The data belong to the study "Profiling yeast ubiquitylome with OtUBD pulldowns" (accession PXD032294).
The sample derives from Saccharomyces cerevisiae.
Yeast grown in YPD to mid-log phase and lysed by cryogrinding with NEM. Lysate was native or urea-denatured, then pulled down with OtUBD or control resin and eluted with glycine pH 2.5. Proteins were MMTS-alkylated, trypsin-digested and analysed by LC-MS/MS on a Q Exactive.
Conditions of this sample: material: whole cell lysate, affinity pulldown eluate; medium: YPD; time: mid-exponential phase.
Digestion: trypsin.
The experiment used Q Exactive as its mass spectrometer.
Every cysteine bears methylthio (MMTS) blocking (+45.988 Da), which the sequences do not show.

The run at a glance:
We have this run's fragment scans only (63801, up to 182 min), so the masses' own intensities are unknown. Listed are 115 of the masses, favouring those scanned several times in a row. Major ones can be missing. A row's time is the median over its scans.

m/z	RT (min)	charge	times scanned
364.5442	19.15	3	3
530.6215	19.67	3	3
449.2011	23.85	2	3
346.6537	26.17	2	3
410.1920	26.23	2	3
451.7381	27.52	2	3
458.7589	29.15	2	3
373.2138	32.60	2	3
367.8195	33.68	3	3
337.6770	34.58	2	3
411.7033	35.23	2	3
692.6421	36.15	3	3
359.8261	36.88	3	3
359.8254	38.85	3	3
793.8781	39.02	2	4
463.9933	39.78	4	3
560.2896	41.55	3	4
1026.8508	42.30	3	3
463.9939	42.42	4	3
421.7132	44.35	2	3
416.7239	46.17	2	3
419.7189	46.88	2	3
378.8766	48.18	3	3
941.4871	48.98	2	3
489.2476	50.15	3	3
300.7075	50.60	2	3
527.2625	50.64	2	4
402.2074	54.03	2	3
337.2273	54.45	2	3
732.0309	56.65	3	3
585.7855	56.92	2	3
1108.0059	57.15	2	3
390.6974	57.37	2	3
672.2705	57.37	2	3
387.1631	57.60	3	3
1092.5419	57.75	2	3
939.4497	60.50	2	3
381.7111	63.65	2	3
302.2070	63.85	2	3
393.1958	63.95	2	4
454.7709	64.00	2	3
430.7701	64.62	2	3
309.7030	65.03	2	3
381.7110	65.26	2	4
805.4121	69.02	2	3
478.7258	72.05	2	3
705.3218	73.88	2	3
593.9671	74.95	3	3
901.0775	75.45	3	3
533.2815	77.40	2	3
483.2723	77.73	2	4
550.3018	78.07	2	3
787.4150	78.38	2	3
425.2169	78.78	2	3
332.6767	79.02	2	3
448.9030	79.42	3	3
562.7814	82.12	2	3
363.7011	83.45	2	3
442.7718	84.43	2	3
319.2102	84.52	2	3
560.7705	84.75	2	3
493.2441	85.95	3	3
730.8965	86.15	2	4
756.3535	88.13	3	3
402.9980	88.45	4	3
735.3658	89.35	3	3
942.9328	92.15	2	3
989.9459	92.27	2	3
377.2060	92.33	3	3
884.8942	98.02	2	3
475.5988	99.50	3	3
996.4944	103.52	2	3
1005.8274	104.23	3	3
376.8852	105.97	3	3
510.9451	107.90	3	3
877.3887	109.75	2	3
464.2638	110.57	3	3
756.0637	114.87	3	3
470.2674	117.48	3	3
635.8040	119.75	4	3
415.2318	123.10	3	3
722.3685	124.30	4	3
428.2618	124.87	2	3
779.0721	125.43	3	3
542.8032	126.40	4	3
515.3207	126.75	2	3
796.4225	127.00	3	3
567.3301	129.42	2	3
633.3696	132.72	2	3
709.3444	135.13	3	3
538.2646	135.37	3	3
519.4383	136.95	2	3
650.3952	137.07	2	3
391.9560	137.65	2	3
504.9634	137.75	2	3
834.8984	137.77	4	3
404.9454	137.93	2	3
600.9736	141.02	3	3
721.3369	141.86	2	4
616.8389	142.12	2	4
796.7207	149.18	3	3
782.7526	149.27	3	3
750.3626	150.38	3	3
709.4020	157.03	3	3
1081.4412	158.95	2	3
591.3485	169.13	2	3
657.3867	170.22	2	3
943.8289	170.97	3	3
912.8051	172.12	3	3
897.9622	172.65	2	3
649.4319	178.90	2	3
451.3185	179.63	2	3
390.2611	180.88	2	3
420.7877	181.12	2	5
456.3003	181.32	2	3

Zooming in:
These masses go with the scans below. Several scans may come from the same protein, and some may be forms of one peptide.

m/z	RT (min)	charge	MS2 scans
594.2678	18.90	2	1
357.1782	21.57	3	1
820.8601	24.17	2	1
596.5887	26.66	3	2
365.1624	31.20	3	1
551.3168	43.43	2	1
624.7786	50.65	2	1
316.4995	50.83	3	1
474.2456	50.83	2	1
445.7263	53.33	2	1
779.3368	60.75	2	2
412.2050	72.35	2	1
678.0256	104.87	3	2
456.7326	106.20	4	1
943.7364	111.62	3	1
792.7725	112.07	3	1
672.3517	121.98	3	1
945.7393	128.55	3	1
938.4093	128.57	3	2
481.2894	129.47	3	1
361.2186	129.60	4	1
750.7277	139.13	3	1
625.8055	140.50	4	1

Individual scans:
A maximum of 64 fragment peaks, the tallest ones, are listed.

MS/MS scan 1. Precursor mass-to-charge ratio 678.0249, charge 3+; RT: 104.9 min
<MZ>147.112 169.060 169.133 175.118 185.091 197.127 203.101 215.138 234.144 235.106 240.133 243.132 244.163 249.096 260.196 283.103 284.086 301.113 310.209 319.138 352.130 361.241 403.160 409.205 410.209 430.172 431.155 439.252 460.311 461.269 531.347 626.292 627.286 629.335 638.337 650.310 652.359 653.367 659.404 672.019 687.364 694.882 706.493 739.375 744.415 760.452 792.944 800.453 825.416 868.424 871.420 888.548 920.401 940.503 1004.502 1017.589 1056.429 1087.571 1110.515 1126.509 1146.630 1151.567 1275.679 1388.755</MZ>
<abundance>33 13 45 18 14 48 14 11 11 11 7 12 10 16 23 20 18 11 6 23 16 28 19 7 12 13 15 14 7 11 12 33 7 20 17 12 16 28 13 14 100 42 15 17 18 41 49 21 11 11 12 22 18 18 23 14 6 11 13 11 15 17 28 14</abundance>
Rank 1: QGDFPVIEEEKTQAVTLK
Reliability: 99%
Could also be: none found
Labelled peaks: 147.112 = y1, 169.060 = b2-NH3, 169.133 = internal-PV-CO, 197.127 = internal-PV, 215.138 = internal-TL, 243.132 = internal-IE, 260.196 = y2, 283.103 = b3-H2O, 284.086 = b3-NH3, 301.113 = b3, 310.209 = internal-PVI, 361.241 = y3, 430.172 = b4-H2O, 431.155 = b4-NH3, 439.252 = internal-PVIE, 460.311 = y4, 531.347 = y5, 626.292 = b6-H2O, 629.335 = y11-H2O++, 638.337 = y11++, 659.404 = y6, 672.019 = p-H2O+++, 694.882 = y12++, 739.375 = b7-H2O, 744.415 = y13++, 760.452 = y7, 792.944 = y14++, 868.424 = b8-H2O, 888.548 = y8, 1017.589 = y9, 1126.509 = b10-H2O, 1146.630 = y10, 1275.679 = y11, 1388.755 = y12
Likely also present: TTFGM(ox)LPELNSK, 2+, precursor 677.34. Ions: 203.101 = b2, 234.144 = y2, 461.269 = y4, 687.364 = y6, 1004.502 = y9, 1151.567 = y10

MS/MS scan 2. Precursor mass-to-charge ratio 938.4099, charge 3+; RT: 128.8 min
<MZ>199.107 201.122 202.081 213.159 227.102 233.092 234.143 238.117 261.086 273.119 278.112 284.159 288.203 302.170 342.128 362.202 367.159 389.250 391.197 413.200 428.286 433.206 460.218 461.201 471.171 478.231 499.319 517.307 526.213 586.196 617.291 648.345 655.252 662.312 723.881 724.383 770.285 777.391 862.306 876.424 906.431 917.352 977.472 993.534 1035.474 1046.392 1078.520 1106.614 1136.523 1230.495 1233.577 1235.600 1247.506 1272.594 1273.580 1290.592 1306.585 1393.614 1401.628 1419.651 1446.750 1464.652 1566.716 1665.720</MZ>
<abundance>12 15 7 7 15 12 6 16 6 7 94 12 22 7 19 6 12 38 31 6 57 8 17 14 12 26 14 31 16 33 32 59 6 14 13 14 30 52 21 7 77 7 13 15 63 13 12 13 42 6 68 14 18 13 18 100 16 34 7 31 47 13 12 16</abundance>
Rank 1: YNLSPSPEDEDFEGPTEEEMQTLR
Reliability: 99%
Could also be: none found
Labelled peaks: 199.107 = internal-PT, 201.122 = internal-LS, 227.102 = internal-PE, 261.086 = b2-NH3, 278.112 = b2, 288.203 = y2, 342.128 = internal-PED, 389.250 = y3, 391.197 = b3, 460.218 = b4-H2O, 461.201 = b4-NH3, 471.171 = internal-PEDE, 478.231 = b4, 517.307 = y4, 526.213 = internal-PSPED, 586.196 = internal-PEDED, 617.291 = y10++, 648.345 = y5, 655.252 = internal-PSPEDE, 662.312 = b6, 777.391 = y6, 906.431 = y7, 1035.474 = y8, 1136.523 = y9, 1233.577 = y10, 1247.506 = b11, 1272.594 = y11-H2O, 1273.580 = y11-NH3, 1290.592 = y11, 1401.628 = y12-H2O, 1419.651 = y12, 1566.716 = y13

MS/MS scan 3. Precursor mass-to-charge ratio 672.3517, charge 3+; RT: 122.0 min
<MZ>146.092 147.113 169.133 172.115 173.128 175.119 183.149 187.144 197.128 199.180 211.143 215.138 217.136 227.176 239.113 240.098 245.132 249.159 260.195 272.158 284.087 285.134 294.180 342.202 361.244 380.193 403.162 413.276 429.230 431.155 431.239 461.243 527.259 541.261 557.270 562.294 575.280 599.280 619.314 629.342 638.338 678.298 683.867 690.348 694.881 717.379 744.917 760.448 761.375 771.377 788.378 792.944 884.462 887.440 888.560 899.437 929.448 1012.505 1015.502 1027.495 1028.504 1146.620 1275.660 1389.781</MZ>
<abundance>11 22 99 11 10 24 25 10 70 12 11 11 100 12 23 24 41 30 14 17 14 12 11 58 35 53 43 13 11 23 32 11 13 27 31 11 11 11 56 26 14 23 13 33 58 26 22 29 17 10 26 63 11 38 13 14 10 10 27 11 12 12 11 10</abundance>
Against scan 1, the neutral mass is about 17.02 Da lighter. Recurring here: that scan's y3, y7, y8, y10, y11, y11++, y12++ and y14++. Shifted by that mass: scan 1's b3 to 284.087.
Rank 1: (pyro)-QGDFPVIEEEKTQAVTLK
Reliability: 99%
Could also be: none found
Labelled peaks: 147.113 = y1, 260.195 = y2, 272.158 = internal-AVT, 284.087 = b3, 342.202 = internal-VIE, 361.244 = y3, 403.162 = a4, 431.155 = b4, 629.342 = y11-H2O++, 638.338 = y11++, 694.881 = y12++, 760.448 = y7, 792.944 = y14++, 888.560 = y8, 1146.620 = y10, 1275.660 = y11

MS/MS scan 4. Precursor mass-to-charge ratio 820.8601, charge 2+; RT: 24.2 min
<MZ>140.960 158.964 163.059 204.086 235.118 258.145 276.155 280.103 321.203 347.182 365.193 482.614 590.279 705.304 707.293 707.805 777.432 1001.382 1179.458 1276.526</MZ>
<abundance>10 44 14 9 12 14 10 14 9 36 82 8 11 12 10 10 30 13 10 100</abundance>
Rank 1: LNHPSQGSDDAQDEK
Reliability: 90%
Could also be: none found
Labelled peaks: 235.118 = internal-HP, 258.145 = y2-H2O, 276.155 = y2, 347.182 = b3-H2O, 365.193 = b3, 590.279 = y5, 705.304 = y6, 707.293 = y13++, 1276.526 = y12

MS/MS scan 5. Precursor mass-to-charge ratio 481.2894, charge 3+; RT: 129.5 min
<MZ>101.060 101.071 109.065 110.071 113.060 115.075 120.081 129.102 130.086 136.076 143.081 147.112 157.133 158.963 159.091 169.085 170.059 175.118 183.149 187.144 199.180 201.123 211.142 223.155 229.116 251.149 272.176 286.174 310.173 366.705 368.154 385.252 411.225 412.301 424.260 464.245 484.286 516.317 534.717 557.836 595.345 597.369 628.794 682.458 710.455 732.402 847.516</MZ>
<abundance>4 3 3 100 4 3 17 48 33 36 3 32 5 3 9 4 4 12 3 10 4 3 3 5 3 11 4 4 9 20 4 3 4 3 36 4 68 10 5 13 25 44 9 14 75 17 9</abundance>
Rank 1: RLVDLLHLATYK
Reliability: 99%
Could also be: none found
Labelled peaks: 110.071 = H immonium, 129.102 = y1-H2O, 130.086 = y1-NH3, 136.076 = Y immonium, 147.112 = y1, 201.123 = internal-DL-CO, 223.155 = internal-LH-CO, 229.116 = internal-DL, 251.149 = internal-LH, 286.174 = internal-LAT, 310.173 = y2, 366.705 = y6++, 411.225 = y3, 424.260 = b7++, 464.245 = y4-H2O, 484.286 = b4, 516.317 = b9++, 557.836 = b10-H2O++, 595.345 = y5, 597.369 = b5, 682.458 = a6, 710.455 = b6, 732.402 = y6, 847.516 = b7

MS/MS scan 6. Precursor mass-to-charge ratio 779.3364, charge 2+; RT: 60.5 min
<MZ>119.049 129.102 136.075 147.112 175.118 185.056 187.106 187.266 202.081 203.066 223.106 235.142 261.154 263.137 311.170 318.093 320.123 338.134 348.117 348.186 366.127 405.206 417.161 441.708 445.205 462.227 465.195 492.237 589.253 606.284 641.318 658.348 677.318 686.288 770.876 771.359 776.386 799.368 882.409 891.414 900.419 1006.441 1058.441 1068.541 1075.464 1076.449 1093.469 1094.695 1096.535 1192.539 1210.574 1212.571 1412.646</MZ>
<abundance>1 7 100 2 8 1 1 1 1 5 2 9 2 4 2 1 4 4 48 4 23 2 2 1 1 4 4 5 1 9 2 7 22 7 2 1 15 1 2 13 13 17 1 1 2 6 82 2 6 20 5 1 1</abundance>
Rank 1: DSYVSDDVANSTER
Reliability: 99%
Could also be: none found
Labelled peaks: 136.075 = Y immonium, 175.118 = y1, 185.056 = b2-H2O, 187.106 = internal-VS, 202.081 = internal-NS, 203.066 = b2, 235.142 = internal-YV-CO, 263.137 = internal-YV, 318.093 = internal-SDD, 338.134 = a3, 348.117 = b3-H2O, 366.127 = b3, 405.206 = y3, 417.161 = internal-VSDD, 465.195 = b4, 492.237 = y4, 589.253 = y5-NH3, 606.284 = y5, 677.318 = y6, 776.386 = y7, 891.414 = y8, 1006.441 = y9, 1075.464 = y10-H2O, 1076.449 = y10-NH3, 1093.469 = y10, 1192.539 = y11
Likely also present: RMGPEDITPVNSNK, 2+, precursor 779.39. Ions: 147.112 = y1, 261.154 = y2, 348.186 = y3, 462.227 = y4, 658.348 = y6, 686.288 = b6, 799.368 = b7, 900.419 = b8, 1096.535 = b10

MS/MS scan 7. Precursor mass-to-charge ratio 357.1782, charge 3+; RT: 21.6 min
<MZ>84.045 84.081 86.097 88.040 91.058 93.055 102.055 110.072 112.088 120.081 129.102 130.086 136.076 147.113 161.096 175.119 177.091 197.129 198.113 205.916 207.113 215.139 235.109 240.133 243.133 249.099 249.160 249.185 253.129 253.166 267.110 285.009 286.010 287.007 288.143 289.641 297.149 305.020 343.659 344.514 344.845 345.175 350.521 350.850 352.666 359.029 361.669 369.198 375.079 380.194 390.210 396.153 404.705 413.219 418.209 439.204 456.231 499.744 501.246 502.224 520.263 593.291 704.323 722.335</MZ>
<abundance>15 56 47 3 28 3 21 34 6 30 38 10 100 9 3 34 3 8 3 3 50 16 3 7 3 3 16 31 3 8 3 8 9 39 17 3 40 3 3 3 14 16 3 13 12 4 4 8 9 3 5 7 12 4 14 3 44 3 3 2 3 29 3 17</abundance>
Rank 1: AYLEHSGHR
Reliability: 99%
Could also be: none found
Labelled peaks: 84.045 = E-H2O immonium, 86.097 = L/I immonium, 102.055 = E immonium, 110.072 = H immonium, 112.088 = R-NH3 immonium, 136.076 = Y immonium, 175.119 = y1, 207.113 = a2, 215.139 = internal-LE-CO, 235.109 = b2, 243.133 = internal-LE, 249.099 = internal-EH-H2O, 267.110 = internal-EH, 288.143 = y5-H2O++, 297.149 = y5++, 352.666 = y6-H2O++, 361.669 = y6++, 369.198 = y3, 380.194 = internal-LEH, 418.209 = y7++, 439.204 = y4-NH3, 456.231 = y4, 499.744 = y8++, 593.291 = y5, 704.323 = y6-H2O, 722.335 = y6

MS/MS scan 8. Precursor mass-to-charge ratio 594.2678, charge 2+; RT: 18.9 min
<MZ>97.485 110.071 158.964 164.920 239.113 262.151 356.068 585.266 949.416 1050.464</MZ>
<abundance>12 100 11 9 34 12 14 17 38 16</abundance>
Rank 1: HTEDTVNESR
Reliability: 90%
Could also be: none found
Labelled peaks: 110.071 = H immonium, 239.113 = b2, 262.151 = y2, 585.266 = p-H2O++, 949.416 = y8, 1050.464 = y9

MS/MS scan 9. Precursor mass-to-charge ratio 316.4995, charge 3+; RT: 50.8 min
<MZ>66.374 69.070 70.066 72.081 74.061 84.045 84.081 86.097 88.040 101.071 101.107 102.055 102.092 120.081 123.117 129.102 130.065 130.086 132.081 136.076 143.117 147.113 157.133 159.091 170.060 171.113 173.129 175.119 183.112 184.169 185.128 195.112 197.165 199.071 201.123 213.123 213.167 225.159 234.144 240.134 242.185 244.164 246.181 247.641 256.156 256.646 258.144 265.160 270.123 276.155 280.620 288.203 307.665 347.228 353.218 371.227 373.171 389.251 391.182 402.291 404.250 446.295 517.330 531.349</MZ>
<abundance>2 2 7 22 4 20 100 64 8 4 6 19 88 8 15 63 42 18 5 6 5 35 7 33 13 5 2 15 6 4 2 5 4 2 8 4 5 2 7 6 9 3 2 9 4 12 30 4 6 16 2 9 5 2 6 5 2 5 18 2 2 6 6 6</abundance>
Rank 1: KLEWDEK
Reliability: 98%
Could also be: none found
Labelled peaks: 74.061 = y1++, 84.045 = E-H2O immonium, 84.081 = K-NH3 immonium, 86.097 = L/I immonium, 88.040 = D immonium, 101.107 = a1, 102.055 = E immonium, 129.102 = y1-H2O, 130.086 = y1-NH3, 147.113 = y1, 159.091 = W immonium, 225.159 = b2-NH3, 242.185 = b2, 258.144 = y2-H2O, 276.155 = y2, 280.620 = y4-NH3++, 353.218 = b3-H2O, 371.227 = b3, 373.171 = y3-H2O, 391.182 = y3

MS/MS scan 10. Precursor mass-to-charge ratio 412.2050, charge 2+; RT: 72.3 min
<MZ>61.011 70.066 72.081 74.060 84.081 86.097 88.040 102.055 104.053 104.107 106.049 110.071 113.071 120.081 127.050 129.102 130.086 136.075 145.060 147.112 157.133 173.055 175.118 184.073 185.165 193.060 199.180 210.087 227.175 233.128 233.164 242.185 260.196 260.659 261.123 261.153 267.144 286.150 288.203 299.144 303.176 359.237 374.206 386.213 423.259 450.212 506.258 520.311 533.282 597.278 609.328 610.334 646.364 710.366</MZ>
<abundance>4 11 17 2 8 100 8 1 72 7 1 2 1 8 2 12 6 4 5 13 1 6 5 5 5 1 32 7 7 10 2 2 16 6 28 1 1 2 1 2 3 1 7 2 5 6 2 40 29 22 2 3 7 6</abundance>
Rank 1: DGMPYIK
Reliability: 99%
Could also be: none found
Labelled peaks: 70.066 = P immonium, 84.081 = K-NH3 immonium, 86.097 = L/I immonium, 88.040 = a1, 104.053 = M immonium, 129.102 = y1-H2O, 130.086 = y1-NH3, 136.075 = Y immonium, 145.060 = a2, 147.112 = y1, 173.055 = b2, 233.128 = internal-PY-CO, 242.185 = y2-H2O, 260.196 = y2, 260.659 = y4++, 261.123 = internal-PY, 374.206 = internal-PYI, 423.259 = y3, 520.311 = y4

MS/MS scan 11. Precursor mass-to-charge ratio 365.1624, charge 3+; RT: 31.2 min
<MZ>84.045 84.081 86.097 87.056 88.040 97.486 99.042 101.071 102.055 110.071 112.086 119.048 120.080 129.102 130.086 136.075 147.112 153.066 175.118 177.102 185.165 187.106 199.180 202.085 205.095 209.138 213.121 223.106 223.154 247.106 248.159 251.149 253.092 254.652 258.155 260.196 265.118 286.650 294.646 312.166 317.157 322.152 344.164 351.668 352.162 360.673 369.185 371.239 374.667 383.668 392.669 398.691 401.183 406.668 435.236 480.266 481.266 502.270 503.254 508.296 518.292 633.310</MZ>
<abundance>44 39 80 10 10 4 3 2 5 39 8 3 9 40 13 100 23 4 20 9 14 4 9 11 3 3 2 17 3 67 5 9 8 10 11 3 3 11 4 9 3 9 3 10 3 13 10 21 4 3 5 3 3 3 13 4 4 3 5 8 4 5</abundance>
Rank 1: EYNDHIM(ox)R
Reliability: 99%
Could also be: none found
Labelled peaks: 84.045 = E-H2O immonium, 86.097 = L/I immonium, 87.056 = N immonium, 88.040 = D immonium, 102.055 = a1, 110.071 = H immonium, 112.086 = R-NH3 immonium, 136.075 = Y immonium, 153.066 = y2-NH3++, 175.118 = y1, 254.652 = y4-CH4SO++, 258.155 = y2-CH4SO, 265.118 = a2, 286.650 = y4++, 312.166 = y5-CH4SO++, 322.152 = y2, 344.164 = y5++, 369.185 = y6-CH4SO++, 371.239 = y3-CH4SO, 392.669 = y6-NH3++, 401.183 = y6++, 435.236 = y3, 508.296 = y4-CH4SO

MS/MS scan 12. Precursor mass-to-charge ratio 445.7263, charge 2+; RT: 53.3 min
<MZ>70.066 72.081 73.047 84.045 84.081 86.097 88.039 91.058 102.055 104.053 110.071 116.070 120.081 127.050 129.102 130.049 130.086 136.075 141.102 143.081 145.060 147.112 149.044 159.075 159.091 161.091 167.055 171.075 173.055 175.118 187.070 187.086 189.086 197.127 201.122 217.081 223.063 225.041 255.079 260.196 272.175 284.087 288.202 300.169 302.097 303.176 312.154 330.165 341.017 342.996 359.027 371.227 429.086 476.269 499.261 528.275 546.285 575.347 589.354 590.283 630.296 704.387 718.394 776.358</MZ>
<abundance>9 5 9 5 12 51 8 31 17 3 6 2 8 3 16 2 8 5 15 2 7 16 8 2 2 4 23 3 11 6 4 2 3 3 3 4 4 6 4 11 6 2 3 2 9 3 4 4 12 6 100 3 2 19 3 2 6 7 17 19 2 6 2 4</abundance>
Rank 1: DGEISELK
Reliability: 99%
Could also be: none found
Labelled peaks: 84.045 = E-H2O immonium, 84.081 = K-NH3 immonium, 86.097 = L/I immonium, 88.039 = a1, 102.055 = E immonium, 129.102 = y1-H2O, 130.086 = y1-NH3, 145.060 = a2, 147.112 = y1, 173.055 = b2, 260.196 = y2, 284.087 = b3-H2O, 302.097 = b3, 312.154 = internal-EIS-H2O, 330.165 = internal-EIS, 371.227 = y3-H2O, 476.269 = y4, 589.354 = y5, 718.394 = y6

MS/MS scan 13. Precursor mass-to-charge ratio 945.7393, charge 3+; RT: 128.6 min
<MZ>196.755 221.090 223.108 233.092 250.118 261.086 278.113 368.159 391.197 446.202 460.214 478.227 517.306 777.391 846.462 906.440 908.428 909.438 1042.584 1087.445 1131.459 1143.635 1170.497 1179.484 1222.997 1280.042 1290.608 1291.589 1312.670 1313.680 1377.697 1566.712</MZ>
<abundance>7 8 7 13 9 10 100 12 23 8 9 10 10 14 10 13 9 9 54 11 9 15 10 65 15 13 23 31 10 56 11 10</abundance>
Rank 1: YNLSPSPEDEDFEGPTEEEMQTLR with a sodium ion in place of a proton (+21.982 Da); the site is not settled
Reliability: 40%
Could also be: none found
Labelled peaks: 250.118 = a2, 261.086 = b2-NH3, 278.113 = b2, 391.197 = b3, 460.214 = b4-H2O, 478.227 = b4, 517.306 = y4, 777.391 = y6, 906.440 = y7, 1087.445 = y18++, 1170.497 = y20-H2O++, 1179.484 = y20++, 1222.997 = y21++, 1290.608 = y11, 1566.712 = y13

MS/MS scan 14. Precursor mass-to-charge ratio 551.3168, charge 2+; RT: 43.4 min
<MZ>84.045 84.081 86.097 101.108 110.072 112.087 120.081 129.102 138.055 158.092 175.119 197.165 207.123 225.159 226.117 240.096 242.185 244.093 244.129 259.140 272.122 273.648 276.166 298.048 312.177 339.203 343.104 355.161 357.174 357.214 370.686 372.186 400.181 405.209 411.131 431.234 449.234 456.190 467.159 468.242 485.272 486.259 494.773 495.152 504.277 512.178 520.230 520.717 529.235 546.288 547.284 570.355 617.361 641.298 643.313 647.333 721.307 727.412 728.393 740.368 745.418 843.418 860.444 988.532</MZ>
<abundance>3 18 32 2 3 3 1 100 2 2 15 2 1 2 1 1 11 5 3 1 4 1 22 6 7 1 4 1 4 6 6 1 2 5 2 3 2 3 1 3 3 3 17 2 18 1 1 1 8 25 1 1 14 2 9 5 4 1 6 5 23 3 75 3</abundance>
Rank 1: LKDQIVETR
Reliability: 99%
Could also be: none found
Labelled peaks: 84.045 = E-H2O immonium, 84.081 = K-NH3 immonium, 86.097 = L/I immonium, 101.108 = K immonium, 112.087 = R-NH3 immonium, 158.092 = y1-NH3, 175.119 = y1, 225.159 = b2-NH3, 242.185 = b2, 244.093 = internal-DQ, 244.129 = y4-NH3++, 259.140 = y2-NH3, 276.166 = y2, 339.203 = b3-H2O, 357.174 = internal-DQI, 357.214 = b3, 372.186 = internal-KDQ, 405.209 = y3, 468.242 = b4-NH3, 485.272 = b4, 494.773 = y8++, 504.277 = y4, 617.361 = y5, 727.412 = y6-H2O, 728.393 = y6-NH3, 745.418 = y6, 843.418 = y7-NH3, 860.444 = y7, 988.532 = y8

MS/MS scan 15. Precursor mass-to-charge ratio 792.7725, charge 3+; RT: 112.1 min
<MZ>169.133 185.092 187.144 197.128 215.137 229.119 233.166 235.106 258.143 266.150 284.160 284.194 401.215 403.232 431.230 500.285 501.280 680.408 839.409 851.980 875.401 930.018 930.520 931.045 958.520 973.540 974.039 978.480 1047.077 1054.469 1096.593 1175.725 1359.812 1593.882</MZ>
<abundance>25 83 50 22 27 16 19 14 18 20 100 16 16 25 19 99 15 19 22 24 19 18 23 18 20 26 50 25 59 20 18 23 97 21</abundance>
Rank 1: SPVFSGVTNQPSPIRPVLPQQK
Reliability: 90%
Could also be: none found
Labelled peaks: 169.133 = internal-PV-CO, 185.092 = b2, 197.128 = internal-PV, 235.106 = internal-FS, 258.143 = y2-NH3, 266.150 = b3-H2O, 284.160 = b3, 403.232 = y3, 431.230 = b4, 500.285 = y4, 680.408 = y12++, 851.980 = y15++, 930.018 = y17++, 930.520 = y17++ iso1, 973.540 = y18++, 974.039 = y18++ iso1, 1047.077 = y19++, 1096.593 = y20++, 1175.725 = y10, 1359.812 = y12

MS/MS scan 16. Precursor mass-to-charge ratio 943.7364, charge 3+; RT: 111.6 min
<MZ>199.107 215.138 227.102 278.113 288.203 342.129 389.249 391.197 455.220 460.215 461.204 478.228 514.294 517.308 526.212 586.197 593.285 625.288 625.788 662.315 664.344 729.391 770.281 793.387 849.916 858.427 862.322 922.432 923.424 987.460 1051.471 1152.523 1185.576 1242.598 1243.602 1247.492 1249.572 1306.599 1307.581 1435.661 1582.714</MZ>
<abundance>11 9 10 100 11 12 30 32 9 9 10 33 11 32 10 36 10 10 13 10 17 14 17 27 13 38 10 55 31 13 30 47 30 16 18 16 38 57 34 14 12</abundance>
Against scan 2, the neutral mass is about 15.98 Da heavier. The peaks in common include scan 2's b2, b3, b4, b6, b11, y2, y3 and y4. Shifted by that mass: scan 2's y6 to 793.387, y7 to 922.432, y8 to 1051.471, y9 to 1152.523, y10 to 1249.572.
Rank 1: YNLSPSPEDEDFEGPTEEEM(ox)QTLR
Reliability: 99%
Could also be: none found
Labelled peaks: 199.107 = internal-PT, 215.138 = internal-TL, 227.102 = internal-PE, 278.113 = b2, 288.203 = y2, 342.129 = internal-PED, 389.249 = y3, 391.197 = b3, 460.215 = b4-H2O, 461.204 = b4-NH3, 478.228 = b4, 517.308 = y4, 526.212 = internal-PSPED, 586.197 = internal-PEDED, 625.288 = y10++, 625.788 = y10++ iso1, 662.315 = b6, 664.344 = y5, 729.391 = y6-CH4SO, 793.387 = y6, 858.427 = y7-CH4SO, 922.432 = y7, 1051.471 = y8, 1152.523 = y9, 1185.576 = y10-CH4SO, 1242.598 = y11-CH4SO, 1243.602 = y11-CH4SO iso1, 1247.492 = b11, 1249.572 = y10, 1306.599 = y11, 1582.714 = y13

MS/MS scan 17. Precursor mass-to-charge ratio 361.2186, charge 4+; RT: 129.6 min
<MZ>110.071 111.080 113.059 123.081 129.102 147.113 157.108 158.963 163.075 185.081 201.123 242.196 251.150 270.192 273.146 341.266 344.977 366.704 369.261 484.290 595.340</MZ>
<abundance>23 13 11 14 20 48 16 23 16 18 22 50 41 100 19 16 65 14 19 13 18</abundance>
The same neutral mass as scan 5, at another charge and at about the same time. Shared peaks include scan 5's b4, y1, y5 and y6++.
Rank 1: RLVDLLHLATYK
Reliability: 99%
Could also be: none found
Labelled peaks: 110.071 = H immonium, 129.102 = y1-H2O, 147.113 = y1, 242.196 = a2, 251.150 = internal-LH, 270.192 = b2, 341.266 = a3, 366.704 = y6++, 369.261 = b3, 484.290 = b4, 595.340 = y5

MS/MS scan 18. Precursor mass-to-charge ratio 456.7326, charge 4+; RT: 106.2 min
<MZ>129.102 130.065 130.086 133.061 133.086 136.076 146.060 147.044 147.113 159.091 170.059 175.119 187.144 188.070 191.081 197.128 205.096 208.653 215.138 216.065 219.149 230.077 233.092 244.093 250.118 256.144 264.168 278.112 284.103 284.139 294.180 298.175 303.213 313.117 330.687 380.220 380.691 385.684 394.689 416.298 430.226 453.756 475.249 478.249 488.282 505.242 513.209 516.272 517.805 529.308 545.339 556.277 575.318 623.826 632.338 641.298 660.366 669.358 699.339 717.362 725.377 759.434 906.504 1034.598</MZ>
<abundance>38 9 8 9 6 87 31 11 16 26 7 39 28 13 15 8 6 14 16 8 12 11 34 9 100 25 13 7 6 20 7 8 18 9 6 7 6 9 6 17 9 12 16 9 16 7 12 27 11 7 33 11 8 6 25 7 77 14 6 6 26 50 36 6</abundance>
Rank 1: NYPWNDKFVDEIKR
Reliability: 99%
Could also be: none found
Labelled peaks: 136.076 = Y immonium, 159.091 = W immonium, 175.119 = y1, 208.653 = y3++, 230.077 = internal-ND, 250.118 = a2, 256.144 = internal-PW-CO, 264.168 = y4-H2O++, 278.112 = b2, 284.139 = internal-PW, 303.213 = y2, 330.687 = y5++, 380.220 = y6++, 416.298 = y3, 453.756 = y7++, 505.242 = internal-NDKF, 513.209 = internal-PWND, 516.272 = y12+++, 517.805 = y8++, 545.339 = y4, 575.318 = y9++, 623.826 = y10-NH3++, 632.338 = y10++, 660.366 = y5, 725.377 = y11++, 759.434 = y6, 906.504 = y7, 1034.598 = y8

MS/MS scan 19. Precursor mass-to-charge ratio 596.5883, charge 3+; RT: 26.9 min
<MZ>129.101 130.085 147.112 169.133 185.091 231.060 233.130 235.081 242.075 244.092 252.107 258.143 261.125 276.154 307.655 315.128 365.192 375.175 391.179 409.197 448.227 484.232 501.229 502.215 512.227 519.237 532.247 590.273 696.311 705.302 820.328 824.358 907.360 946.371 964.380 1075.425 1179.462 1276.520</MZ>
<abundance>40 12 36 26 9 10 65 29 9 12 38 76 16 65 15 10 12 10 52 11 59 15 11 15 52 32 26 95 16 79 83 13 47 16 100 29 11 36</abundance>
Against scan 4, this peptide measures about 147.04 Da heavier. The peaks in common include scan 4's y2, y5, y6 and y12. Moved by the same mass: that scan's b3 to 512.227 (b4 here).
Rank 1: M(ox)LNHPSQGSDDAQDEK
Reliability: 99%
Could also be: none found
Labelled peaks: 129.101 = y1-H2O, 130.085 = y1-NH3, 147.112 = y1, 185.091 = internal-PS, 231.060 = internal-DD, 233.130 = a2, 244.092 = internal-QD, 252.107 = internal-NH, 258.143 = y2-H2O, 261.125 = b2, 276.154 = y2, 315.128 = internal-DAQ, 365.192 = internal-LNH, 391.179 = y3, 448.227 = b4-CH4SO, 484.232 = a4, 501.229 = y4-H2O, 502.215 = y4-NH3, 512.227 = b4, 519.237 = y4, 590.273 = y5, 696.311 = b6, 705.302 = y6, 820.328 = y7, 824.358 = b7, 907.360 = y8, 946.371 = y9-H2O, 964.380 = y9, 1179.462 = y11, 1276.520 = y12

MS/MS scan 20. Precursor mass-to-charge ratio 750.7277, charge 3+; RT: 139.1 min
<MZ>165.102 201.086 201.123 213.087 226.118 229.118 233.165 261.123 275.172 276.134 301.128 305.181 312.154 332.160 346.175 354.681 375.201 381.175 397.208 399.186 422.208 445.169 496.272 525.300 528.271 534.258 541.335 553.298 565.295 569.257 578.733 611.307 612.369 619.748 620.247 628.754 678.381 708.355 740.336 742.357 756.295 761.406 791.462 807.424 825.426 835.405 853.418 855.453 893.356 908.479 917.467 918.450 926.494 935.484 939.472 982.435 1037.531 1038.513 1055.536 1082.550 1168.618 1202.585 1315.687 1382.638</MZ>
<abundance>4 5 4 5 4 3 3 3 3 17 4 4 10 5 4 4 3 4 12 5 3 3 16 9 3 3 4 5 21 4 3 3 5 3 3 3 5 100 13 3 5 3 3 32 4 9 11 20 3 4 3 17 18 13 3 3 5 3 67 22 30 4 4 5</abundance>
Rank 1: KGIEIAGGEAEIFQVPDVSYK
Reliability: 99%
Could also be: none found
Labelled peaks: 201.086 = internal-EA, 213.087 = internal-PD, 276.134 = internal-FQ, 312.154 = internal-VPD, 354.681 = y6++, 375.201 = internal-FQV, 397.208 = y3, 399.186 = internal-PDVS, 496.272 = y4, 528.271 = b11++, 541.335 = b5, 611.307 = y5, 612.369 = b6, 708.355 = y6, 807.424 = y7, 855.453 = b9, 908.479 = b10-H2O, 917.467 = y8-H2O, 918.450 = y8-NH3, 926.494 = b10, 935.484 = y8, 1037.531 = b11-H2O, 1038.513 = b11-NH3, 1055.536 = b11, 1082.550 = y9, 1168.618 = b12, 1315.687 = b13

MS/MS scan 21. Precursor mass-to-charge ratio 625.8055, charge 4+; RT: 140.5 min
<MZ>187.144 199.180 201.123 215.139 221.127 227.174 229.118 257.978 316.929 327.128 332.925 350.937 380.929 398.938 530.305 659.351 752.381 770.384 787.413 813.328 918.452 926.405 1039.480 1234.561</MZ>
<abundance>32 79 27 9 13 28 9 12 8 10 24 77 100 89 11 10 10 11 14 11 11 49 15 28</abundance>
Rank 1: LLMSDHQVDLINDSMQEFHVK selected as M+1
Reliability: 90%
Could also be: none found
Labelled peaks: 199.180 = a2, 227.174 = b2, 530.305 = y4, 659.351 = y5, 770.384 = y6-NH3, 787.413 = y6, 918.452 = y7, 1039.480 = b9, 1234.561 = y10

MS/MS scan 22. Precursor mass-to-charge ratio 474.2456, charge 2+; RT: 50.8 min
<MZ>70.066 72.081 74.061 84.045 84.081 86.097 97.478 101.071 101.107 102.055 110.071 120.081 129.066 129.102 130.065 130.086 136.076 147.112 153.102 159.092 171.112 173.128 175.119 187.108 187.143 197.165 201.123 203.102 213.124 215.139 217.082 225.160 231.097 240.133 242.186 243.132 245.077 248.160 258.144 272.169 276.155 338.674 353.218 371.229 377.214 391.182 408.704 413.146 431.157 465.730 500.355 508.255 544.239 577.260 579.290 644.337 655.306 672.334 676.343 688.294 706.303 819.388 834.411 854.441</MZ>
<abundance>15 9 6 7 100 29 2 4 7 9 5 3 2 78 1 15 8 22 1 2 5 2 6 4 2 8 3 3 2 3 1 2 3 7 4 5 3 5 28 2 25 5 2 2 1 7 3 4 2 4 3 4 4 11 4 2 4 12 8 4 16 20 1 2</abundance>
Same neutral mass as scan 9, at another charge and at about the same time. Recurring here: that scan's b2, b3, y1, y2 and y3.
Rank 1: KLEWDEK
Reliability: 99%
Could also be: none found
Labelled peaks: 84.045 = E-H2O immonium, 84.081 = K-NH3 immonium, 86.097 = L/I immonium, 101.107 = a1, 102.055 = E immonium, 129.102 = y1-H2O, 130.086 = y1-NH3, 147.112 = y1, 159.092 = W immonium, 225.160 = b2-NH3, 242.186 = b2, 258.144 = y2-H2O, 276.155 = y2, 353.218 = b3-H2O, 371.229 = b3, 391.182 = y3, 413.146 = internal-EWD-H2O, 431.157 = internal-EWD, 465.730 = p-NH3++, 544.239 = internal-LEWD, 577.260 = y4, 644.337 = a5, 655.306 = b5-NH3, 672.334 = b5, 688.294 = y5-H2O, 706.303 = y5, 819.388 = y6

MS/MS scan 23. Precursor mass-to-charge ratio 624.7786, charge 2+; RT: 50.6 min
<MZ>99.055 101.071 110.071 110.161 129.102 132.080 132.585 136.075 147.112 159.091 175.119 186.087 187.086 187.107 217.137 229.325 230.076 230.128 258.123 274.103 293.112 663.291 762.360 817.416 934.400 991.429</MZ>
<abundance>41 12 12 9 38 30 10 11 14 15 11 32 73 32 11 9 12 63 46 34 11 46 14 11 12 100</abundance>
Rank 1: AWGGDVGNDETK
Reliability: 90%
Could also be: none found
Labelled peaks: 129.102 = y1-H2O, 147.112 = y1, 159.091 = W immonium, 230.076 = internal-ND, 230.128 = a2, 258.123 = b2, 663.291 = y6, 762.360 = y7, 934.400 = y9, 991.429 = y10

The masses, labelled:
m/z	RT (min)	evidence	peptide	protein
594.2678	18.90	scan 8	HTEDTVNESR	SRB5
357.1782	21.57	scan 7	AYLEHSGHR	PAT1
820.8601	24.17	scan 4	LNHPSQGSDDAQDEK	PTR2
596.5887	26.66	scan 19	M(ox)LNHPSQGSDDAQDEK	PTR2
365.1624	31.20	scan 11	EYNDHIM(ox)R	PAT1
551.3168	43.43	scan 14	LKDQIVETR	ERG27
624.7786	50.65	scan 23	AWGGDVGNDETK	MET2
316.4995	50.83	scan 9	KLEWDEK	ERG27
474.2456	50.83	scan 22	KLEWDEK	ERG27
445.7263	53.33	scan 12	DGEISELK	PAT1
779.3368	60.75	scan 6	DSYVSDDVANSTER	PTR2
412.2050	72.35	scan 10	DGMPYIK	ERG27
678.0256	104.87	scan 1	QGDFPVIEEEKTQAVTLK	PTR2
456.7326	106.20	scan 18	NYPWNDKFVDEIKR	PTR2
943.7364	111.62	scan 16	YNLSPSPEDEDFEGPTEEEM(ox)QTLR	PTR2
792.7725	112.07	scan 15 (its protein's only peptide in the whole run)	SPVFSGVTNQPSPIRPVLPQQK	SAK1 (rests on one peptide)
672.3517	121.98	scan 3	(pyro)-QGDFPVIEEEKTQAVTLK	PTR2
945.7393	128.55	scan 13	YNLSPSPEDEDFEGPTEEEMQTLR, carrying a sodium ion in place of a proton (+21.982 Da) at an undetermined site (only a guess)	PTR2, if the peptide is right
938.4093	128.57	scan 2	YNLSPSPEDEDFEGPTEEEMQTLR	PTR2
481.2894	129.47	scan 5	RLVDLLHLATYK	ERG27
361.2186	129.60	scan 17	RLVDLLHLATYK	ERG27
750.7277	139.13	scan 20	KGIEIAGGEAEIFQVPDVSYK	RFS1
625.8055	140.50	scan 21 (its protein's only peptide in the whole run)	LLMSDHQVDLINDSMQEFHVK selected as M+1	UBC8 (rests on one peptide)

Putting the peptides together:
- Scans 1, 2, 3, 4, 6, 16, 18 and 19: 6 peptides of Peptide transporter PTR2 (PTR2, P32901). These scans cover residues 1-72 and 334-347 of its 601 residues. Scan 13 may belong here too.
- Scans 5, 9, 10, 14, 17 and 22: 4 peptides of 3-keto-steroid reductase ERG27 (ERG27, Q12452). These scans cover residues 207-218, 303-309 and 329-344 of its 347 residues.
- Scans 7, 11 and 12: 3 peptides of Deadenylation-dependent mRNA-decapping factor PAT1 (PAT1, P25644). These scans cover residues 330-338, 685-692 and 789-796 of its 796 residues.